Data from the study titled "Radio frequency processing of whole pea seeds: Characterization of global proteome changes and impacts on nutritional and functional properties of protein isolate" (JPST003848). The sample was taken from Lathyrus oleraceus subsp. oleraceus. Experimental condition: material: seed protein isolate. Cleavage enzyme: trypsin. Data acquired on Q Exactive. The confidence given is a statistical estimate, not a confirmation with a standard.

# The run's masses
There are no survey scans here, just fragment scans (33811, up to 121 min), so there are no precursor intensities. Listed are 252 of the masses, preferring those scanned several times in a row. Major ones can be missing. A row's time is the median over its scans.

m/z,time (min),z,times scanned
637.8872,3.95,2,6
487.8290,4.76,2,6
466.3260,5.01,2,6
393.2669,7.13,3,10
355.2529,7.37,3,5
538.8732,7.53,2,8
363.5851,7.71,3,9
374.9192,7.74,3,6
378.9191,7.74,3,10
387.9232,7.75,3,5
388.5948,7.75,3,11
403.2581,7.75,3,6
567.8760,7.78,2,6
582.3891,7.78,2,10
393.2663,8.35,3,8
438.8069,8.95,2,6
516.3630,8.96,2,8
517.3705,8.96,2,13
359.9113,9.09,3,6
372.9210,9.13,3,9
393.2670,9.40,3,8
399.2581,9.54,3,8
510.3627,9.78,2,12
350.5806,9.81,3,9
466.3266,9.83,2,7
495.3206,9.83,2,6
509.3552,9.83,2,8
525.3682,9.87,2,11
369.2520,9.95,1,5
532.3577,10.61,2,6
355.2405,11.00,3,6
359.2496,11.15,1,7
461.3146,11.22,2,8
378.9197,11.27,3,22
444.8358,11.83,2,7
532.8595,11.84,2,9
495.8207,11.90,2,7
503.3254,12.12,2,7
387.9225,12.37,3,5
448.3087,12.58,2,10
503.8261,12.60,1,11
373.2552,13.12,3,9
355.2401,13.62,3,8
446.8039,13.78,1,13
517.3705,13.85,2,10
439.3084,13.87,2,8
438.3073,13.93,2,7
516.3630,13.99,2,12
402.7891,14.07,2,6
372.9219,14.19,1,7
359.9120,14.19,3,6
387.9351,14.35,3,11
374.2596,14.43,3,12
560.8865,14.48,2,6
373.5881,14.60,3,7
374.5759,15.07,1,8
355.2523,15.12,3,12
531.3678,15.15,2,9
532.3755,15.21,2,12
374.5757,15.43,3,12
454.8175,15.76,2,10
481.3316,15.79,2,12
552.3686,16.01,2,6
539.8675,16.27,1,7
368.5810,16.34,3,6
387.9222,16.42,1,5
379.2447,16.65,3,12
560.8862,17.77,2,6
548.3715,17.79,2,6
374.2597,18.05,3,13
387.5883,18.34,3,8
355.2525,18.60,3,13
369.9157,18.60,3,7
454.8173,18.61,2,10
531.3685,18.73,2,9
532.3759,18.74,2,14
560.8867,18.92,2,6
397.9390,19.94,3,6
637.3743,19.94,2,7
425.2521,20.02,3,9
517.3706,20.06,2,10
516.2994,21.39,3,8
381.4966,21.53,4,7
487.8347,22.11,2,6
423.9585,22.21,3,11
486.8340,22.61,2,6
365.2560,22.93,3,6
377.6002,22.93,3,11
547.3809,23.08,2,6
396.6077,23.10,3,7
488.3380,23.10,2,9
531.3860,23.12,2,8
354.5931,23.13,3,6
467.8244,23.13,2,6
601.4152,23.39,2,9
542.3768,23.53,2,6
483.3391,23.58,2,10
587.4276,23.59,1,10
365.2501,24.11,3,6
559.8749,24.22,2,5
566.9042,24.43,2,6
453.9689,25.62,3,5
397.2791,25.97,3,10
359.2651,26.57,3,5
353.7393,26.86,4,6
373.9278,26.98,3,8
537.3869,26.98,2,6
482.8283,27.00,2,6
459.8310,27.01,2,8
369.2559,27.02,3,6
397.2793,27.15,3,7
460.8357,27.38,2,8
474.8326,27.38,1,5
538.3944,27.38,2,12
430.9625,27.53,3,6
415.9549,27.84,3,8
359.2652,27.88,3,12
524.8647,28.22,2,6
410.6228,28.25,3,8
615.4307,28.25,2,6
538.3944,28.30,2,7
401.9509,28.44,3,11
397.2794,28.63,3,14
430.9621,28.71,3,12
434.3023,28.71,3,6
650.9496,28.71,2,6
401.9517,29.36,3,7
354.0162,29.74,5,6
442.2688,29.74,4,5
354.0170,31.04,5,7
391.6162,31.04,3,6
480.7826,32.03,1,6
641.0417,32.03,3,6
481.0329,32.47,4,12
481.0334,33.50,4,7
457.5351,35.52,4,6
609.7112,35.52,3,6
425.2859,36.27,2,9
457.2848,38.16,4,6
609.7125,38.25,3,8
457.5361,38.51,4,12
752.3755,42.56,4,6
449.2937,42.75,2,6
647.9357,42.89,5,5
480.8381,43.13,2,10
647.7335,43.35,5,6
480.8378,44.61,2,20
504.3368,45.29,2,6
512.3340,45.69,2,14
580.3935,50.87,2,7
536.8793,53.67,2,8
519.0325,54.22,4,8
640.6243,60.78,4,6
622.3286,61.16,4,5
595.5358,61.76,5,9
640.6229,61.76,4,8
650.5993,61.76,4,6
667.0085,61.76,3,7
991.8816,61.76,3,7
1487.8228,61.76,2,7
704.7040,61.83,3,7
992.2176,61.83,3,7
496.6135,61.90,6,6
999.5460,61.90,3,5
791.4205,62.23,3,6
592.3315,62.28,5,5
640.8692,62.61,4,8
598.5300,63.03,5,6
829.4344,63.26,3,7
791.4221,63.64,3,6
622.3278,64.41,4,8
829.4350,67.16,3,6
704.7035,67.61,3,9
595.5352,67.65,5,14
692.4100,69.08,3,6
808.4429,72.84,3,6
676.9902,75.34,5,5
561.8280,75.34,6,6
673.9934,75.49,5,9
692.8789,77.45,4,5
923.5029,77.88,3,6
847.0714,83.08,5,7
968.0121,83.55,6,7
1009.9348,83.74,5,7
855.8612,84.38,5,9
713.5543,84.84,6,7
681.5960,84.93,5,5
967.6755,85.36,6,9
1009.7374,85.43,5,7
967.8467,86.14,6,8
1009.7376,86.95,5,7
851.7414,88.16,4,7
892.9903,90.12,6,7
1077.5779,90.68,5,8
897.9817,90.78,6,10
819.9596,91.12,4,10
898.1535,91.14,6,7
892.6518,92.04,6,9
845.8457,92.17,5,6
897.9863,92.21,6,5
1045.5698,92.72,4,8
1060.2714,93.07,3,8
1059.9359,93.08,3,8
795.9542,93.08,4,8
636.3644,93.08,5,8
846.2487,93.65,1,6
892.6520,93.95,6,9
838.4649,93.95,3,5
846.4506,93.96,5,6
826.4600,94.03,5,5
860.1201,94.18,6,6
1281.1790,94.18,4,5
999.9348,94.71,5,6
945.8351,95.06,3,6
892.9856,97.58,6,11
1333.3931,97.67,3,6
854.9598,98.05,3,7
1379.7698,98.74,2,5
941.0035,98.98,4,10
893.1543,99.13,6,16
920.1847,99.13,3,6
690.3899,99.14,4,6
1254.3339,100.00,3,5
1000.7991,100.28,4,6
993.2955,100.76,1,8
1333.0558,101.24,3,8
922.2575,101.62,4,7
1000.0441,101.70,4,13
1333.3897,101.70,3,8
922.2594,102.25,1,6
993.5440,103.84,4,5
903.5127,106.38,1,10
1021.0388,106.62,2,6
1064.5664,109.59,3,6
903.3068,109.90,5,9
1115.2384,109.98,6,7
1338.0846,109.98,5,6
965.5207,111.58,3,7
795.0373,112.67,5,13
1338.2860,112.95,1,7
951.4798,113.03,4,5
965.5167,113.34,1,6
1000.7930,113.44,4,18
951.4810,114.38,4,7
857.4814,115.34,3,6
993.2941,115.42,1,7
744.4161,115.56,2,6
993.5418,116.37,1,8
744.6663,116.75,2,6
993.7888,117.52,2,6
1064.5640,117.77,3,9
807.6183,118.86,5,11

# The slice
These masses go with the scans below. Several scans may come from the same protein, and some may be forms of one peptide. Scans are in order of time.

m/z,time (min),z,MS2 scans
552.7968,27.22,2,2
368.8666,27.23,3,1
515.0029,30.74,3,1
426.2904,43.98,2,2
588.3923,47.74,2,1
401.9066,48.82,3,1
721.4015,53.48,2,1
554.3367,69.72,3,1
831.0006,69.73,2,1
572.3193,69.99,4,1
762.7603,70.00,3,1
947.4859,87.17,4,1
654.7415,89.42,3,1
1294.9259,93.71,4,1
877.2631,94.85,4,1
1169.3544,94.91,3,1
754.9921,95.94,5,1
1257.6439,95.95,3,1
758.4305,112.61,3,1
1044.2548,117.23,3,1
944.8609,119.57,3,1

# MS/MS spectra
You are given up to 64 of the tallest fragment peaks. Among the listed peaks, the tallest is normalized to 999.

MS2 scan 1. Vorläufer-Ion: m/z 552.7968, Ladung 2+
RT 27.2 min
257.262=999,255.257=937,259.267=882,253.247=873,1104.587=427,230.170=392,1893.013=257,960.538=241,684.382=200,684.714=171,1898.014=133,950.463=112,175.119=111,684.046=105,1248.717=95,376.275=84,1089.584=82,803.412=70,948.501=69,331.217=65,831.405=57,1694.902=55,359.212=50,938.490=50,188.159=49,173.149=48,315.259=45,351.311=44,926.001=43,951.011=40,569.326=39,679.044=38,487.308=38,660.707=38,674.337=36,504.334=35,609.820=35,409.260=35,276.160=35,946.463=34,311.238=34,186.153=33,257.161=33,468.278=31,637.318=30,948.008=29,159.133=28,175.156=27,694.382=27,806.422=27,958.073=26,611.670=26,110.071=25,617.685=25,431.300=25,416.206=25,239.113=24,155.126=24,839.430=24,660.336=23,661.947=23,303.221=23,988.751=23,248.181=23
Sequence: [+229.1629]-THTLC[+45.9877]VR (prob. 90%)
Ions assigned: 175.119 -> y1; 637.318 -> y5; 331.217 -> b1; 468.278 -> b2; 569.326 -> b3; 831.405 -> b5; 416.206 -> b5(2+); 257.161 -> y2-NH3; 303.221 -> a1; 803.412 -> a5; 1104.587 -> precursor; 110.071 -> Imm-H; 230.170 -> intact tag

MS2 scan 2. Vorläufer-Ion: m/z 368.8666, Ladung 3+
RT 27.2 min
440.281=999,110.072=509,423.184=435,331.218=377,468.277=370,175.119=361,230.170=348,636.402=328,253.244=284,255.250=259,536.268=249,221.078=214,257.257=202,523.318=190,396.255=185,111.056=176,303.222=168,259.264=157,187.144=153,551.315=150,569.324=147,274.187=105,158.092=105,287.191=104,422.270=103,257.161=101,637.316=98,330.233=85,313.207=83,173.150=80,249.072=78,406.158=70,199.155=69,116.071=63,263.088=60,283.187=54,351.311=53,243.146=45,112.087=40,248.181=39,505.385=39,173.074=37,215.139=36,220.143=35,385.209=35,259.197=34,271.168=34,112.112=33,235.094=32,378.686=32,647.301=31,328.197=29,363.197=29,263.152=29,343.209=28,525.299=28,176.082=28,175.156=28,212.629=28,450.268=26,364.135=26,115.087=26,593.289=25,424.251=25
Same neutral mass as scan 1, at another charge and at about the same time. Shared peaks include scan 1's b1, b2, b3, y1 and y5.
Sequence: [+229.1629]-THTLC[+45.9877]VR (prob. 90%)
Ions assigned: 175.119 -> y1; 274.187 -> y2; 423.184 -> y3; 536.268 -> y4; 637.316 -> y5; 331.218 -> b1; 468.277 -> b2; 569.324 -> b3; 158.092 -> y1-NH3; 257.161 -> y2-NH3; 406.158 -> y3-NH3; 378.686 -> y6-H2O(2+); 450.268 -> b2-H2O; 551.315 -> b3-H2O; 303.222 -> a1; 440.281 -> a2; 187.144 -> int TL-CO; 215.139 -> int TL; 221.078 -> int C[+45.9877]V-CO; 235.094 -> int LC[+45.9877]-CO; 249.072 -> int C[+45.9877]V; 263.088 -> int LC[+45.9877]; 364.135 -> int TLC[+45.9877]; 110.072 -> Imm-H; 112.087 -> Imm-R-NH3; 230.170 -> intact tag

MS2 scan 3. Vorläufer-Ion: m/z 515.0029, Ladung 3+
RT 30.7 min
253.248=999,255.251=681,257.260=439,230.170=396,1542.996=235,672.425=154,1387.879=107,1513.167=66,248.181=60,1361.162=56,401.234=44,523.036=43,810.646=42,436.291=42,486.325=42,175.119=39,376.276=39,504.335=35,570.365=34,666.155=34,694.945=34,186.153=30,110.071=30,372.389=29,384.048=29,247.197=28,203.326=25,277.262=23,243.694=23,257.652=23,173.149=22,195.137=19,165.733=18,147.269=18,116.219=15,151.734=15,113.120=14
Sequence: (+229.16)-GNLK(+229.16)PAQK(+229.16) (prob. 80%)
Ions assigned: 376.276 -> y1; 504.335 -> y2; 672.425 -> y4; 401.234 -> b2; 436.291 -> b4(2+); 486.325 -> a3; 1542.996 -> precursor; 230.170 -> intact tag

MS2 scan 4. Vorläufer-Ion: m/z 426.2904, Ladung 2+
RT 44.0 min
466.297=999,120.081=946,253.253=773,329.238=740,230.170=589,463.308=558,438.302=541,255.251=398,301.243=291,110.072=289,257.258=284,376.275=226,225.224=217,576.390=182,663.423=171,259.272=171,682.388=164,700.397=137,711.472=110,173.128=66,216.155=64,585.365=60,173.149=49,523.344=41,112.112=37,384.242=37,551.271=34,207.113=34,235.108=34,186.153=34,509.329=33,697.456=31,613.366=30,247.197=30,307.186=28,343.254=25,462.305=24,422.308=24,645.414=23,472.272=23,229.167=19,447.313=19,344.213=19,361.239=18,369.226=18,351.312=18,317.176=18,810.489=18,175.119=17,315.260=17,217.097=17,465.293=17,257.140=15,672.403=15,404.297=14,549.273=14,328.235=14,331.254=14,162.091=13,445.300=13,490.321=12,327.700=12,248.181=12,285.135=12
Sequence: unknown

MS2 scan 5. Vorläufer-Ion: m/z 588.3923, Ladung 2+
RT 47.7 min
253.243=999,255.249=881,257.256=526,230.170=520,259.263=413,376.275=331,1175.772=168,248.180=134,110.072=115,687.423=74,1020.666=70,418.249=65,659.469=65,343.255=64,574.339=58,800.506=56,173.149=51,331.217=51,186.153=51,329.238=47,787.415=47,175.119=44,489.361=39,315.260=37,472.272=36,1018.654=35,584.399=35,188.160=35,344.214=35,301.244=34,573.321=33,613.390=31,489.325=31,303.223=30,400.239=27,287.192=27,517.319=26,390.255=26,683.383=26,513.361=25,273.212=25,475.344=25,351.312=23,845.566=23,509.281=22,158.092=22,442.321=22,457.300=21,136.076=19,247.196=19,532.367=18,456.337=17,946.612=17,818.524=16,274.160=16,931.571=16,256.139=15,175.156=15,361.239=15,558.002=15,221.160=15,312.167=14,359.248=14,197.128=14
Sequence: (+229.16)-TSVGLLK(+229.16) (prob. 98%)
Ions assigned: 376.275 -> y1; 489.361 -> y2; 659.469 -> y4; 845.566 -> y6; 331.217 -> b1; 418.249 -> b2; 517.319 -> b3; 574.339 -> b4; 687.423 -> b5; 800.506 -> b6; 359.248 -> y1-NH3; 400.239 -> b2-H2O; 303.223 -> a1; 390.255 -> a2; 489.325 -> a3; 1175.772 -> precursor; 230.170 -> intact tag

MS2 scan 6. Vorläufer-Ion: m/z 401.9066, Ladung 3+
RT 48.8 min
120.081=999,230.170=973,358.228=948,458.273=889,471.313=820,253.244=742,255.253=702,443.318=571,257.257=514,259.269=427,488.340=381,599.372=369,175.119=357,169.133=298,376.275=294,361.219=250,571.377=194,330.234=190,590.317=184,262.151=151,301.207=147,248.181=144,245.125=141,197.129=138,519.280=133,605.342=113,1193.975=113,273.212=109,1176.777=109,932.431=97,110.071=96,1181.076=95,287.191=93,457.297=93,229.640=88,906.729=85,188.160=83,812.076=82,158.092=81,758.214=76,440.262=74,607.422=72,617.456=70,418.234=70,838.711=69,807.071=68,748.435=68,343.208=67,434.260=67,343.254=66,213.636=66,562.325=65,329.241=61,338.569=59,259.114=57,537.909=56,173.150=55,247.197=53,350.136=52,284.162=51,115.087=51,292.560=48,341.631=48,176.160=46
Sequence: (+229.16)-AGLQFPVSR (prob. 99%)
Ions assigned: 175.119 -> y1; 262.151 -> y2; 361.219 -> y3; 458.273 -> y4; 229.640 -> y4(2+); 605.342 -> y5; 301.207 -> b1; 358.228 -> b2; 471.313 -> b3; 599.372 -> b4; 158.092 -> y1-NH3; 245.125 -> y2-NH3; 343.208 -> y3-H2O; 440.262 -> y4-H2O; 273.212 -> a1; 330.234 -> a2; 443.318 -> a3; 571.377 -> a4; 169.133 -> int PV-CO; 197.129 -> int PV; 284.162 -> int PVS; 120.081 -> Imm-F; 230.170 -> intact tag

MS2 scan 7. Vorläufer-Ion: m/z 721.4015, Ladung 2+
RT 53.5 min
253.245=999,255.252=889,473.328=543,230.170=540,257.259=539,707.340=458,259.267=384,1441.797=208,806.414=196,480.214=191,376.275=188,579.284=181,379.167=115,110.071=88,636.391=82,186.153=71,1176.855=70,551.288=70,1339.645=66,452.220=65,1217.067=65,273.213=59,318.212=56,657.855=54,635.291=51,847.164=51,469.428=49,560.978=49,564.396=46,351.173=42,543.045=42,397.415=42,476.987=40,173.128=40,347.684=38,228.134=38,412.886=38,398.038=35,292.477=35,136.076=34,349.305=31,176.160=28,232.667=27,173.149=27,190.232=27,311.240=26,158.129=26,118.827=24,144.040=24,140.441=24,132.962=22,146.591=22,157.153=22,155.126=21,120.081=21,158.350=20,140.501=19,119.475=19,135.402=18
Sequence: [+229.1629]-C[+45.9877]TVQVYPK[+229.1629] (prob. 90%)
Ions assigned: 376.275 -> y1; 473.328 -> y2; 636.391 -> y3; 379.167 -> b1; 480.214 -> b2; 579.284 -> b3; 707.340 -> b4; 806.414 -> b5; 351.173 -> a1; 452.220 -> a2; 551.288 -> a3; 1441.797 -> precursor; 136.076 -> Imm-Y; 230.170 -> intact tag

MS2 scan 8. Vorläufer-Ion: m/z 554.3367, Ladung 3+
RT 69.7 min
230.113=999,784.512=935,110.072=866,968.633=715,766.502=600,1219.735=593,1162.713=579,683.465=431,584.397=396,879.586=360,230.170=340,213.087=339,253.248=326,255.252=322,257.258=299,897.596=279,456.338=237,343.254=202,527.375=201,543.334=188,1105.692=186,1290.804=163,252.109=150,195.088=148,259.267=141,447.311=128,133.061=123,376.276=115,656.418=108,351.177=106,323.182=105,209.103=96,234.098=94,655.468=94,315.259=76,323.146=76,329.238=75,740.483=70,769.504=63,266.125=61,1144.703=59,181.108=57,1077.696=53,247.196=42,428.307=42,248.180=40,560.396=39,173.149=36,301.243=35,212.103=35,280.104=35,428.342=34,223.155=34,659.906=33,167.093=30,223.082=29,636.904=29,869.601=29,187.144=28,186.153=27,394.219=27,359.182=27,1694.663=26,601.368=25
Sequence: (+229.16)-LLAGVTIAHGGVLPN (prob. 99%)
Ions assigned: 133.061 -> y1; 230.113 -> y2; 343.254 -> b1; 456.338 -> b2; 527.375 -> b3; 584.397 -> b4; 683.465 -> b5; 784.512 -> b6; 897.596 -> b7; 968.633 -> b8; 1105.692 -> b9; 1162.713 -> b10; 1219.735 -> b11; 659.906 -> b12(2+); 212.103 -> y2-H2O; 213.087 -> y2-NH3; 766.502 -> b6-H2O; 879.586 -> b7-H2O; 1144.703 -> b10-H2O; 601.368 -> b11-H2O(2+); 315.259 -> a1; 428.342 -> a2; 655.468 -> a5; 869.601 -> a7; 1077.696 -> a9; 167.093 -> int HG-CO; 181.108 -> int AH-CO; 195.088 -> int HG; 209.103 -> int AH; 252.109 -> int HGG; 266.125 -> int AHG; 323.146 -> int AHGG; 351.177 -> int HGGV; 110.072 -> Imm-H; 230.170 -> intact tag

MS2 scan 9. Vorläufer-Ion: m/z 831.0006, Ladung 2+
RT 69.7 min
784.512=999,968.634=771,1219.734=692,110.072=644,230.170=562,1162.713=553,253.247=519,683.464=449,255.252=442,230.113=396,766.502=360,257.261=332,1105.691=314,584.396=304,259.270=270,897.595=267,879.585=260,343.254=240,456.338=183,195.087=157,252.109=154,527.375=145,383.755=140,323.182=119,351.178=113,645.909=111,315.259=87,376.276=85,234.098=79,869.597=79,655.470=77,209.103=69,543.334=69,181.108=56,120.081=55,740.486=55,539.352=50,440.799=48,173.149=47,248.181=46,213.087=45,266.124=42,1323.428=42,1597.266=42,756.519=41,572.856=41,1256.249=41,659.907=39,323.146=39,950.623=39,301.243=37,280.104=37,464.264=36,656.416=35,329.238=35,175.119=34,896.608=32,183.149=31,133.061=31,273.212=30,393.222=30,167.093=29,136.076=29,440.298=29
Same neutral mass as scan 8, at another charge and at about the same time. Recurring here: scan 8's b7, b8, b9, b10, b11, b12(2+), y1 and y2.
Sequence: (+229.16)-LLAGVTIAHGGVLPN (prob. 99%)
Ions assigned: 133.061 -> y1; 230.113 -> y2; 343.254 -> b1; 456.338 -> b2; 527.375 -> b3; 584.396 -> b4; 683.464 -> b5; 784.512 -> b6; 897.595 -> b7; 968.634 -> b8; 1105.691 -> b9; 1162.713 -> b10; 1219.734 -> b11; 659.907 -> b12(2+); 213.087 -> y2-NH3; 766.502 -> b6-H2O; 879.585 -> b7-H2O; 950.623 -> b8-H2O; 572.856 -> b10-H2O(2+); 315.259 -> a1; 655.470 -> a5; 756.519 -> a6; 869.597 -> a7; 167.093 -> int HG-CO; 181.108 -> int AH-CO; 195.087 -> int HG; 209.103 -> int AH; 252.109 -> int HGG; 266.124 -> int AHG; 323.146 -> int AHGG; 351.178 -> int HGGV; 110.072 -> Imm-H; 230.170 -> intact tag

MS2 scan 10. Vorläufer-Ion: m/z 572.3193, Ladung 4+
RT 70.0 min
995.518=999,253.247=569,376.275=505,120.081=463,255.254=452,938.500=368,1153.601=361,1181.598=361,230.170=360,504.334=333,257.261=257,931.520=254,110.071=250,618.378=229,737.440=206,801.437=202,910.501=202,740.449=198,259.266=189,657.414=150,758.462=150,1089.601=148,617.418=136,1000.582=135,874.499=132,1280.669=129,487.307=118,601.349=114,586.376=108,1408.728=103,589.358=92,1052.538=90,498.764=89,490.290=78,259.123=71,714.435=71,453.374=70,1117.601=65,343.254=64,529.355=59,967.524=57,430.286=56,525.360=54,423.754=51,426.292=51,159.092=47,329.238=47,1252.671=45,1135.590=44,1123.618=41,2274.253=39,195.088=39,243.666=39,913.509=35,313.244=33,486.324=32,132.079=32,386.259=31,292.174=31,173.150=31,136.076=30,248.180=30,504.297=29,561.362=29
Sequence: (+229.16)-LM(+15.99)VPDHGWVQFLNQK(+229.16) (prob. 99%)
Ions assigned: 376.275 -> y1; 504.334 -> y2; 618.378 -> y3; 343.254 -> b1; 490.290 -> b2; 589.358 -> b3; 801.437 -> b5; 938.500 -> b6; 995.518 -> b7; 1181.598 -> b8; 1280.669 -> b9; 1408.728 -> b10; 486.324 -> y2-H2O; 487.307 -> y2-NH3; 601.349 -> y3-NH3; 714.435 -> y4-NH3; 426.292 -> b2-CH4SO; 525.360 -> b3-CH4SO; 737.440 -> b5-CH4SO; 874.499 -> b6-CH4SO; 931.520 -> b7-CH4SO; 1117.601 -> b8-CH4SO; 561.362 -> a3; 910.501 -> a6; 967.524 -> a7; 1153.601 -> a8; 1252.671 -> a9; 195.088 -> int HG; 110.071 -> Imm-H; 120.081 -> Imm-F; 159.092 -> Imm-W; 230.170 -> intact tag

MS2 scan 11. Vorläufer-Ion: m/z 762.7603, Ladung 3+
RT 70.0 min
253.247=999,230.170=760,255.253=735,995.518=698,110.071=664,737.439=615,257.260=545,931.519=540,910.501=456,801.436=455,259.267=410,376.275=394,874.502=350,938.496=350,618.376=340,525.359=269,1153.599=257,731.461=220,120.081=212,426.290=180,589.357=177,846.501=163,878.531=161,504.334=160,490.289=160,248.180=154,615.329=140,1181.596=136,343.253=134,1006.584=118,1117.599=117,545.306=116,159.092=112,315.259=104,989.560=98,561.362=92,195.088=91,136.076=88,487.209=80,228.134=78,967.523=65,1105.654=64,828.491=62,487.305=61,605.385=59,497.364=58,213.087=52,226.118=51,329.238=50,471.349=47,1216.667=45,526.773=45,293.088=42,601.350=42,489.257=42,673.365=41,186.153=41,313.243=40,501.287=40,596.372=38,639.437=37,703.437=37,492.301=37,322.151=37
Same neutral mass as scan 10, at another charge and at about the same time. Shared peaks include scan 10's b3, b5, b6, b7, b8, y1, y2 and y3.
Sequence: (+229.16)-LM(+15.99)VPDHGWVQFLNQK(+229.16) (prob. 90%)
Ions assigned: 376.275 -> y1; 504.334 -> y2; 618.376 -> y3; 731.461 -> y4; 878.531 -> y5; 1006.584 -> y6; 1105.654 -> y7; 343.253 -> b1; 490.289 -> b2; 589.357 -> b3; 801.436 -> b5; 938.496 -> b6; 995.518 -> b7; 1181.596 -> b8; 487.305 -> y2-NH3; 601.350 -> y3-NH3; 989.560 -> y6-NH3; 426.290 -> b2-CH4SO; 525.359 -> b3-CH4SO; 737.439 -> b5-CH4SO; 874.502 -> b6-CH4SO; 931.519 -> b7-CH4SO; 489.257 -> b7-H2O(2+); 1117.599 -> b8-CH4SO; 1216.667 -> b9-CH4SO; 315.259 -> a1; 561.362 -> a3; 910.501 -> a6; 967.523 -> a7; 1153.599 -> a8; 110.071 -> Imm-H; 120.081 -> Imm-F; 159.092 -> Imm-W; 230.170 -> intact tag

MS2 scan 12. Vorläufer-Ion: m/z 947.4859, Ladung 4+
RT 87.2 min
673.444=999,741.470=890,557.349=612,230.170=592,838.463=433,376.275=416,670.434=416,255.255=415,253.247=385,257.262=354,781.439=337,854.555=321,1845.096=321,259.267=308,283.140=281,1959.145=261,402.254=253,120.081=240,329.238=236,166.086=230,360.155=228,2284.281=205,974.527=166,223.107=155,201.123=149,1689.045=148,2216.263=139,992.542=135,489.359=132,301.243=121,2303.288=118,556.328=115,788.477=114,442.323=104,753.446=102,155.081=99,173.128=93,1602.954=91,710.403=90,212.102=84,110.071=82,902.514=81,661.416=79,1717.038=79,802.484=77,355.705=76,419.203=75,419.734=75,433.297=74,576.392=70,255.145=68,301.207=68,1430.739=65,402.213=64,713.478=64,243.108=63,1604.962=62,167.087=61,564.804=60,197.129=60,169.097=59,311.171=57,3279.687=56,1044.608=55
Sequence: (+229.16)-ATPGPGAGPGPGAGFPANPFDFSAM(+15.99)SGLLNDPSIK(+229.16) (prob. 90%)
Ions assigned: 376.275 -> y1; 489.359 -> y2; 576.392 -> y3; 673.444 -> y4; 788.477 -> y5; 902.514 -> y6; 301.207 -> b1; 402.254 -> b2; 556.328 -> b4; 710.403 -> b6; 781.439 -> b7; 838.463 -> b8; 992.542 -> b10; 974.527 -> b10-H2O; 753.446 -> a7; 212.102 -> int GPG; 283.140 -> int PAN; 360.155 -> int PFD; 120.081 -> Imm-F; 230.170 -> intact tag

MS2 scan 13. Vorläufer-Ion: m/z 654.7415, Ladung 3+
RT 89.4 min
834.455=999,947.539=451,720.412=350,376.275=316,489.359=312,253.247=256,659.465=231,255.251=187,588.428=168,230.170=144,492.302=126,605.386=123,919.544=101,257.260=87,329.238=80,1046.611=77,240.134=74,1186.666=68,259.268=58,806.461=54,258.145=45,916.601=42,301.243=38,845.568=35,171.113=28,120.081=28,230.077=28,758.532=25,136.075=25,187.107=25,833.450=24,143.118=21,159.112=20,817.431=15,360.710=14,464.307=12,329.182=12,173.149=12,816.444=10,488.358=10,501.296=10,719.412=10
Sequence: (+229.16)-VYLDNIVASVAVLK(+229.16) (prob. 99%)
Ions assigned: 376.275 -> y1; 489.359 -> y2; 588.428 -> y3; 659.465 -> y4; 758.532 -> y5; 845.568 -> y6; 916.601 -> y7; 329.238 -> b1; 492.302 -> b2; 605.386 -> b3; 720.412 -> b4; 834.455 -> b5; 947.539 -> b6; 1046.611 -> b7; 816.444 -> b5-H2O; 817.431 -> b5-NH3; 1186.666 -> b9-H2O; 301.243 -> a1; 464.307 -> a2; 806.461 -> a5; 919.544 -> a6; 143.118 -> int VA-CO; 159.112 -> int SV-CO; 171.113 -> int VA; 187.107 -> int SV; 230.077 -> int DN; 240.134 -> int VAS-H2O; 258.145 -> int VAS; 329.182 -> int ASVA; 136.075 -> Imm-Y; 230.170 -> intact tag

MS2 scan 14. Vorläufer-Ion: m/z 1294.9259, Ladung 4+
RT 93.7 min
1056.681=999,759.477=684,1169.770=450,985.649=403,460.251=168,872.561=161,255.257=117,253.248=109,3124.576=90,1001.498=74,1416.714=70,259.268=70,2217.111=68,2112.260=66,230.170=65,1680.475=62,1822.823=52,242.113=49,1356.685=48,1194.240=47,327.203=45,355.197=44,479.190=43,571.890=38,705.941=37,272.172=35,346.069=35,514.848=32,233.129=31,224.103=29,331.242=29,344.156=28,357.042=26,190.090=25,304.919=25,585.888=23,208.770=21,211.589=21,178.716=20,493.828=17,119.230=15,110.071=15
Sequence: no reliable match

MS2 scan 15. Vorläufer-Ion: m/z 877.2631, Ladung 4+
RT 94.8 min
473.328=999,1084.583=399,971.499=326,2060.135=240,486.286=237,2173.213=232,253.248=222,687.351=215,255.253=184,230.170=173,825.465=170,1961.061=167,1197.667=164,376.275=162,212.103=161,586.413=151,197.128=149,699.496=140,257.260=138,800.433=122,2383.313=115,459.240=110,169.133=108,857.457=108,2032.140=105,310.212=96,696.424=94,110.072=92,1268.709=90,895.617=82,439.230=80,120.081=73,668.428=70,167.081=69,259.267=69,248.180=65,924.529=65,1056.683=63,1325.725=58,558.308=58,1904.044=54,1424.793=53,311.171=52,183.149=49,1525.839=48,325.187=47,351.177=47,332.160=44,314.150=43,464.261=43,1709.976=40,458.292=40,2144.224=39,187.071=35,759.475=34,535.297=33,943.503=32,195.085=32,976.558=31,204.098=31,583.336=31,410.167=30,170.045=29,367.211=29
Sequence: (+229.16)-NDVELGNLLAGVTIAHGGVLPNINPVLLPK(+229.16) (prob. 90%)
Ions assigned: 376.275 -> y1; 473.328 -> y2; 586.413 -> y3; 699.496 -> y4; 895.617 -> y6; 459.240 -> b2; 558.308 -> b3; 687.351 -> b4; 800.433 -> b5; 857.457 -> b6; 971.499 -> b7; 1084.583 -> b8; 1197.667 -> b9; 1268.709 -> b10; 1325.725 -> b11; 1424.793 -> b12; 1525.839 -> b13; 1709.976 -> b15; 1904.044 -> b17; 1961.061 -> b18; 2060.135 -> b19; 2173.213 -> b20; 943.503 -> a7; 2032.140 -> a19; 169.133 -> int PV-CO; 197.128 -> int PV; 212.103 -> int PN; 310.212 -> int VLP; 311.171 -> int NPV; 325.187 -> int LPN; 351.177 -> int HGGV; 439.230 -> int PNIN; 110.072 -> Imm-H; 230.170 -> intact tag

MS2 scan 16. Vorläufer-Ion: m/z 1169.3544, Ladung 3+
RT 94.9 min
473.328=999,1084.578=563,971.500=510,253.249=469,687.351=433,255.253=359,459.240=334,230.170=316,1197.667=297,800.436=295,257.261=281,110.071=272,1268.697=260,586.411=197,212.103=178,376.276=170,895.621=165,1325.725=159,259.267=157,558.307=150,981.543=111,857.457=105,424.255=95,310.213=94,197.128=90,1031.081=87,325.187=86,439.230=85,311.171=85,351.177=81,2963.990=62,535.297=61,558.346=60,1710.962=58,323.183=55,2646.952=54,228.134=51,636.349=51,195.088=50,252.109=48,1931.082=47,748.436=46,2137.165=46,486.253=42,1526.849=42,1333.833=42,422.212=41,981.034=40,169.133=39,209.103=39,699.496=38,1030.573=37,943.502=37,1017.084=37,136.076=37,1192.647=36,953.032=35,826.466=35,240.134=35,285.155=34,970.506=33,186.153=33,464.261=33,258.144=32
The same neutral mass as scan 15, in a different charge state and at about the same time. The peaks in common include that scan's b9, b10, b11, y1, y2, y3, y4 and y6.
Sequence: (+229.16)-NDVELGNLLAGVTIAHGGVLPNINPVLLPK(+229.16) (prob. 99%)
Ions assigned: 376.276 -> y1; 473.328 -> y2; 586.411 -> y3; 699.496 -> y4; 895.621 -> y6; 1333.833 -> y10; 459.240 -> b2; 558.307 -> b3; 687.351 -> b4; 800.436 -> b5; 857.457 -> b6; 971.500 -> b7; 1084.578 -> b8; 1197.667 -> b9; 1268.697 -> b10; 1325.725 -> b11; 981.034 -> b18(2+); 1030.573 -> b19(2+); 943.502 -> a7; 169.133 -> int PV-CO; 195.088 -> int HG; 197.128 -> int PV; 209.103 -> int AH; 212.103 -> int PN; 228.134 -> int NL; 240.134 -> int GVT-H2O; 252.109 -> int HGG; 258.144 -> int GVT; 285.155 -> int LGN; 310.213 -> int VLP; 311.171 -> int NPV; 325.187 -> int LPN; 351.177 -> int HGGV; 424.255 -> int VLPN; 439.230 -> int PNIN; 110.071 -> Imm-H; 230.170 -> intact tag; 1031.081 -> b19(2+) iso1

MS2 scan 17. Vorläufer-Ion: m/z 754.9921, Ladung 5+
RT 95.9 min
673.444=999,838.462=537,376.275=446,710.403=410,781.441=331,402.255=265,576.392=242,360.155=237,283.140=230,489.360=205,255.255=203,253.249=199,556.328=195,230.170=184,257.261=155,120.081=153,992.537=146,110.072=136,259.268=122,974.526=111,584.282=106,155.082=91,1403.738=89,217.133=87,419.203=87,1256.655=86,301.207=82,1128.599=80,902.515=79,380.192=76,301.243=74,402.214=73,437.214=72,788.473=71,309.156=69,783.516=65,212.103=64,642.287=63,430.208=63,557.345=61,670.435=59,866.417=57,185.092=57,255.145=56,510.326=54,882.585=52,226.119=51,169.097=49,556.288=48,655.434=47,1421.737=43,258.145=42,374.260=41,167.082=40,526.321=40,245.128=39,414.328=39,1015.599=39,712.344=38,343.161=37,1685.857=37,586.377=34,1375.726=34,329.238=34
Against scan 12, this peptide measures about 15.99 Da lighter. Recurring here: scan 12's b8, b10, y1, y2, y3, y4, y5 and y6.
Sequence: (+229.16)-ATPGPGAGPGPGAGFPANPFDFSAMSGLLNDPSIK(+229.16) (prob. 90%)
Ions assigned: 376.275 -> y1; 489.360 -> y2; 576.392 -> y3; 673.444 -> y4; 788.473 -> y5; 902.515 -> y6; 1015.599 -> y7; 301.207 -> b1; 402.255 -> b2; 556.328 -> b4; 710.403 -> b6; 781.441 -> b7; 838.462 -> b8; 992.537 -> b10; 1421.737 -> b15; 655.434 -> y4-H2O; 974.526 -> b10-H2O; 1128.599 -> b12-H2O; 1256.655 -> b14-H2O; 1403.738 -> b15-H2O; 1685.857 -> b18-H2O; 374.260 -> a2; 155.082 -> int PG; 167.082 -> int PS-H2O; 169.097 -> int PA; 185.092 -> int PS; 212.103 -> int NP; 217.133 -> int FP-CO; 226.119 -> int PGA; 245.128 -> int FP; 258.145 -> int SGL; 283.140 -> int PAN; 309.156 -> int PGPG; 343.161 -> int LND; 360.155 -> int PFD; 380.192 -> int PANP; 430.208 -> int FPAN; 437.214 -> int PGPGAG; 642.287 -> int PANPFD; 120.081 -> Imm-F; 230.170 -> intact tag

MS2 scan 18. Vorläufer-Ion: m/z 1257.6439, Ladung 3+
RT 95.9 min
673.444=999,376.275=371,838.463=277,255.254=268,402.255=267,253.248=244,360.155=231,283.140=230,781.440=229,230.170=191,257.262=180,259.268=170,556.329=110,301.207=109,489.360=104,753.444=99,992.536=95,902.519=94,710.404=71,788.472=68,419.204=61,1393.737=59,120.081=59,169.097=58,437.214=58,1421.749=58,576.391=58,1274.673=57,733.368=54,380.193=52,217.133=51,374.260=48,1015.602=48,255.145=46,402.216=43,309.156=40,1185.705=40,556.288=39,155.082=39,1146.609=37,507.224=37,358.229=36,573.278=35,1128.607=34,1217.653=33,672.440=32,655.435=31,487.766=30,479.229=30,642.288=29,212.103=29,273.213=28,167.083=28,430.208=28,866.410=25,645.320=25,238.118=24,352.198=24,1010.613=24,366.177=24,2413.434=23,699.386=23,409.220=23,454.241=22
The same neutral mass as scan 17, at another charge and at about the same time. Shared peaks include that scan's b15, y1, y2, y3, y4, y5, y6 and y7.
Sequence: (+229.16)-ATPGPGAGPGPGAGFPANPFDFSAMSGLLNDPSIK(+229.16) (prob. 99%)
Ions assigned: 376.275 -> y1; 489.360 -> y2; 576.391 -> y3; 673.444 -> y4; 788.472 -> y5; 902.519 -> y6; 1015.602 -> y7; 1185.705 -> y9; 301.207 -> b1; 402.255 -> b2; 556.329 -> b4; 710.404 -> b6; 781.440 -> b7; 838.463 -> b8; 992.536 -> b10; 1146.609 -> b12; 1217.653 -> b13; 1274.673 -> b14; 1421.749 -> b15; 655.435 -> y4-H2O; 1128.607 -> b12-H2O; 273.213 -> a1; 374.260 -> a2; 753.444 -> a7; 1393.737 -> a15; 155.082 -> int PG; 169.097 -> int PA; 212.103 -> int NP; 283.140 -> int PAN; 309.156 -> int PGPG; 360.155 -> int PFD; 380.193 -> int PANP; 430.208 -> int FPAN; 437.214 -> int PGPGAG; 507.224 -> int PFDF; 642.288 -> int PANPFD; 120.081 -> Imm-F; 230.170 -> intact tag

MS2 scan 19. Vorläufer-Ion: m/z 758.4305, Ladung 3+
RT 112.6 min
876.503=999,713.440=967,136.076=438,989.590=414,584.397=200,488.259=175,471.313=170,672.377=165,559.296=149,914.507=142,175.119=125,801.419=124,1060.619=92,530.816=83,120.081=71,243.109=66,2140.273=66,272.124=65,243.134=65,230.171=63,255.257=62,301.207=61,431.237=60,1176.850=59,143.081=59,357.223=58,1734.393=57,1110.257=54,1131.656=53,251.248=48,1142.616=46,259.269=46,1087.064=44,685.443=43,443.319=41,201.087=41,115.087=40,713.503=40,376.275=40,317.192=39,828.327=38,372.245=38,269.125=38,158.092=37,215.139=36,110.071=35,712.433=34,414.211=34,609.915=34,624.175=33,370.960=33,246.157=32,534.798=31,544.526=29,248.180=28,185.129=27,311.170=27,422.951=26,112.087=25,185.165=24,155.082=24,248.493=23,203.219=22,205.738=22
Sequence: (+229.16)-AAVLEYLAAEVLELAGNAAR (prob. 99%)
Ions assigned: 175.119 -> y1; 246.157 -> y2; 317.192 -> y3; 431.237 -> y4; 488.259 -> y5; 559.296 -> y6; 672.377 -> y7; 801.419 -> y8; 914.507 -> y9; 1142.616 -> y11; 301.207 -> b1; 372.245 -> b2; 471.313 -> b3; 584.397 -> b4; 713.440 -> b5; 876.503 -> b6; 989.590 -> b7; 1060.619 -> b8; 1131.656 -> b9; 158.092 -> y1-NH3; 414.211 -> y4-NH3; 443.319 -> a3; 685.443 -> a5; 115.087 -> int AA-CO; 143.081 -> int AA; 185.129 -> int LA; 201.087 -> int AE; 215.139 -> int LE-CO; 243.109 -> int AGN; 243.134 -> int LE; 272.124 -> int AAE; 112.087 -> Imm-R-NH3; 136.076 -> Imm-Y; 230.171 -> intact tag

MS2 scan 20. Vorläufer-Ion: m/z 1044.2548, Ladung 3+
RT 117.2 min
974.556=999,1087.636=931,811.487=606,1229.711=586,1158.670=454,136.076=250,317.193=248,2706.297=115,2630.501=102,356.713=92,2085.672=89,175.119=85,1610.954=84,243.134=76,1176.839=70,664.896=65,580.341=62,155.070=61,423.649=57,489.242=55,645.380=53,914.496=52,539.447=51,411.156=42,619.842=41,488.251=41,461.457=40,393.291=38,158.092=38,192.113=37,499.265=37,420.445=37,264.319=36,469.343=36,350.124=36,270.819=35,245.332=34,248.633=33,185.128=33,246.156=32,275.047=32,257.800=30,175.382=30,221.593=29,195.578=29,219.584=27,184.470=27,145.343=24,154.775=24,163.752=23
Relative to scan 19, this peptide measures about 857.47 Da heavier. Shared peaks include scan 19's y1, y2, y3 and y9. Shifted by that mass: scan 19's b1 to 1158.670 (b10 here), b2 to 1229.711 (b11 here).
Sequence: (+229.16)-VGTGAPVYLAAVLEYLAAEVLELAGNAAR (prob. 90%)
Ions assigned: 175.119 -> y1; 246.156 -> y2; 317.193 -> y3; 914.496 -> y9; 811.487 -> b7; 974.556 -> b8; 1087.636 -> b9; 1158.670 -> b10; 1229.711 -> b11; 158.092 -> y1-NH3; 185.128 -> int LA; 243.134 -> int LE; 136.076 -> Imm-Y

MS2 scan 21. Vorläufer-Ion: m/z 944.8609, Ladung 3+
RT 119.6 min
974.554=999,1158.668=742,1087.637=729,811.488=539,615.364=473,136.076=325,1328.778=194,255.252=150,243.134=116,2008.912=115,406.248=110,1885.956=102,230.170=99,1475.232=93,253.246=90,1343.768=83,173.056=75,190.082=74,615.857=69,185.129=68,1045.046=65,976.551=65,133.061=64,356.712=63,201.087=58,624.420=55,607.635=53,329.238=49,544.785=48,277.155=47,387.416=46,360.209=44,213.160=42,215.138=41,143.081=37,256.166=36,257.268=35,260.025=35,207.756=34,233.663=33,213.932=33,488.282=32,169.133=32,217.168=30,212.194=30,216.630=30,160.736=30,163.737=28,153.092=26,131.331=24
Compared with scan 20, this peptide measures about 298.18 Da lighter. Shared peaks include scan 20's b7, b8, b9 and b10.
Sequence: (+229.16)-VGTGAPVYLAAVLEYLAAEVLELAGN (prob. 90%)
Ions assigned: 133.061 -> y1; 190.082 -> y2; 329.238 -> b1; 615.364 -> b5; 811.488 -> b7; 974.554 -> b8; 1087.637 -> b9; 1158.668 -> b10; 1328.778 -> b12; 173.056 -> y2-NH3; 143.081 -> int AA; 185.129 -> int LA; 201.087 -> int AE; 213.160 -> int VL; 215.138 -> int LE-CO; 243.134 -> int LE; 256.166 -> int LAA; 277.155 -> int YL; 136.076 -> Imm-Y; 230.170 -> intact tag

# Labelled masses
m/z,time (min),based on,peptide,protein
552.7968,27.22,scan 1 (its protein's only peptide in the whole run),[+229.1629]-THTLC[+45.9877]VR,Ribosomal protein L37 (A0A9D5APY5) (rests on one peptide)
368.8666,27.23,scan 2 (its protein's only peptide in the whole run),[+229.1629]-THTLC[+45.9877]VR,Ribosomal protein L37 (A0A9D5APY5) (rests on one peptide)
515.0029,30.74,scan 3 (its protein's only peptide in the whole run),(+229.16)-GNLK(+229.16)PAQK(+229.16) (uncertain),"Replication protein A subunit (A0A9D5GYH9), if the peptide is right (rests on one peptide)"
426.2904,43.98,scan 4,unknown,-
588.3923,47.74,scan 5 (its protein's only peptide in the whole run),(+229.16)-TSVGLLK(+229.16),Phospholipase D (A0A9D4X3I6) (rests on one peptide)
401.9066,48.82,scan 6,(+229.16)-AGLQFPVSR,a variant or close relative of Histone H2A.1 (P25470)
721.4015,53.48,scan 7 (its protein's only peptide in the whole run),[+229.1629]-C[+45.9877]TVQVYPK[+229.1629],L-ascorbate oxidase (A0A9D4X0S1) (rests on one peptide)
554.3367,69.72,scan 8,(+229.16)-LLAGVTIAHGGVLPN,a variant or close relative of Histone H2A.1 (P25470)
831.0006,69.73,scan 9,(+229.16)-LLAGVTIAHGGVLPN,a variant or close relative of Histone H2A.1 (P25470)
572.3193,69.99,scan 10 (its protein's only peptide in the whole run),(+229.16)-LM(+15.99)VPDHGWVQFLNQK(+229.16),Sucrose-phosphatase (A0A9D4W606) (rests on one peptide)
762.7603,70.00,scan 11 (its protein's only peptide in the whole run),(+229.16)-LM(+15.99)VPDHGWVQFLNQK(+229.16),Sucrose-phosphatase (A0A9D4W606) (rests on one peptide)
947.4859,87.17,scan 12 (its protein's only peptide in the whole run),(+229.16)-ATPGPGAGPGPGAGFPANPFDFSAM(+15.99)SGLLNDPSIK(+229.16),STI1/HOP DP domain-containing protein (A0A9D4X3A9) (rests on one peptide)
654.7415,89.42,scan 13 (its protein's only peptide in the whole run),(+229.16)-VYLDNIVASVAVLK(+229.16),Transmembrane protein (A0A9D4VL80) (rests on one peptide)
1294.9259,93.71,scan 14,unknown,-
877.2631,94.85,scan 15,(+229.16)-NDVELGNLLAGVTIAHGGVLPNINPVLLPK(+229.16),a variant or close relative of Histone H2A.1 (P25470)
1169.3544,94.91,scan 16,(+229.16)-NDVELGNLLAGVTIAHGGVLPNINPVLLPK(+229.16),a variant or close relative of Histone H2A.1 (P25470)
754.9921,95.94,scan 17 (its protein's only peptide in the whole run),(+229.16)-ATPGPGAGPGPGAGFPANPFDFSAMSGLLNDPSIK(+229.16),STI1/HOP DP domain-containing protein (A0A9D4X3A9) (rests on one peptide)
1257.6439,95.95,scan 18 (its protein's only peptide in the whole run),(+229.16)-ATPGPGAGPGPGAGFPANPFDFSAMSGLLNDPSIK(+229.16),STI1/HOP DP domain-containing protein (A0A9D4X3A9) (rests on one peptide)
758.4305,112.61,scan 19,(+229.16)-AAVLEYLAAEVLELAGNAAR,Histone H2A.1 (P25470)
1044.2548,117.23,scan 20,(+229.16)-VGTGAPVYLAAVLEYLAAEVLELAGNAAR,Histone H2A.1 (P25470)
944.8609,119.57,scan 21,(+229.16)-VGTGAPVYLAAVLEYLAAEVLELAGN,Histone H2A.1 (P25470)

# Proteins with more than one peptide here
- Scans 6, 8, 9, 15, 16, 19, 20 and 21: 6 peptides of Histone H2A.1 (P25470) or of its close relatives.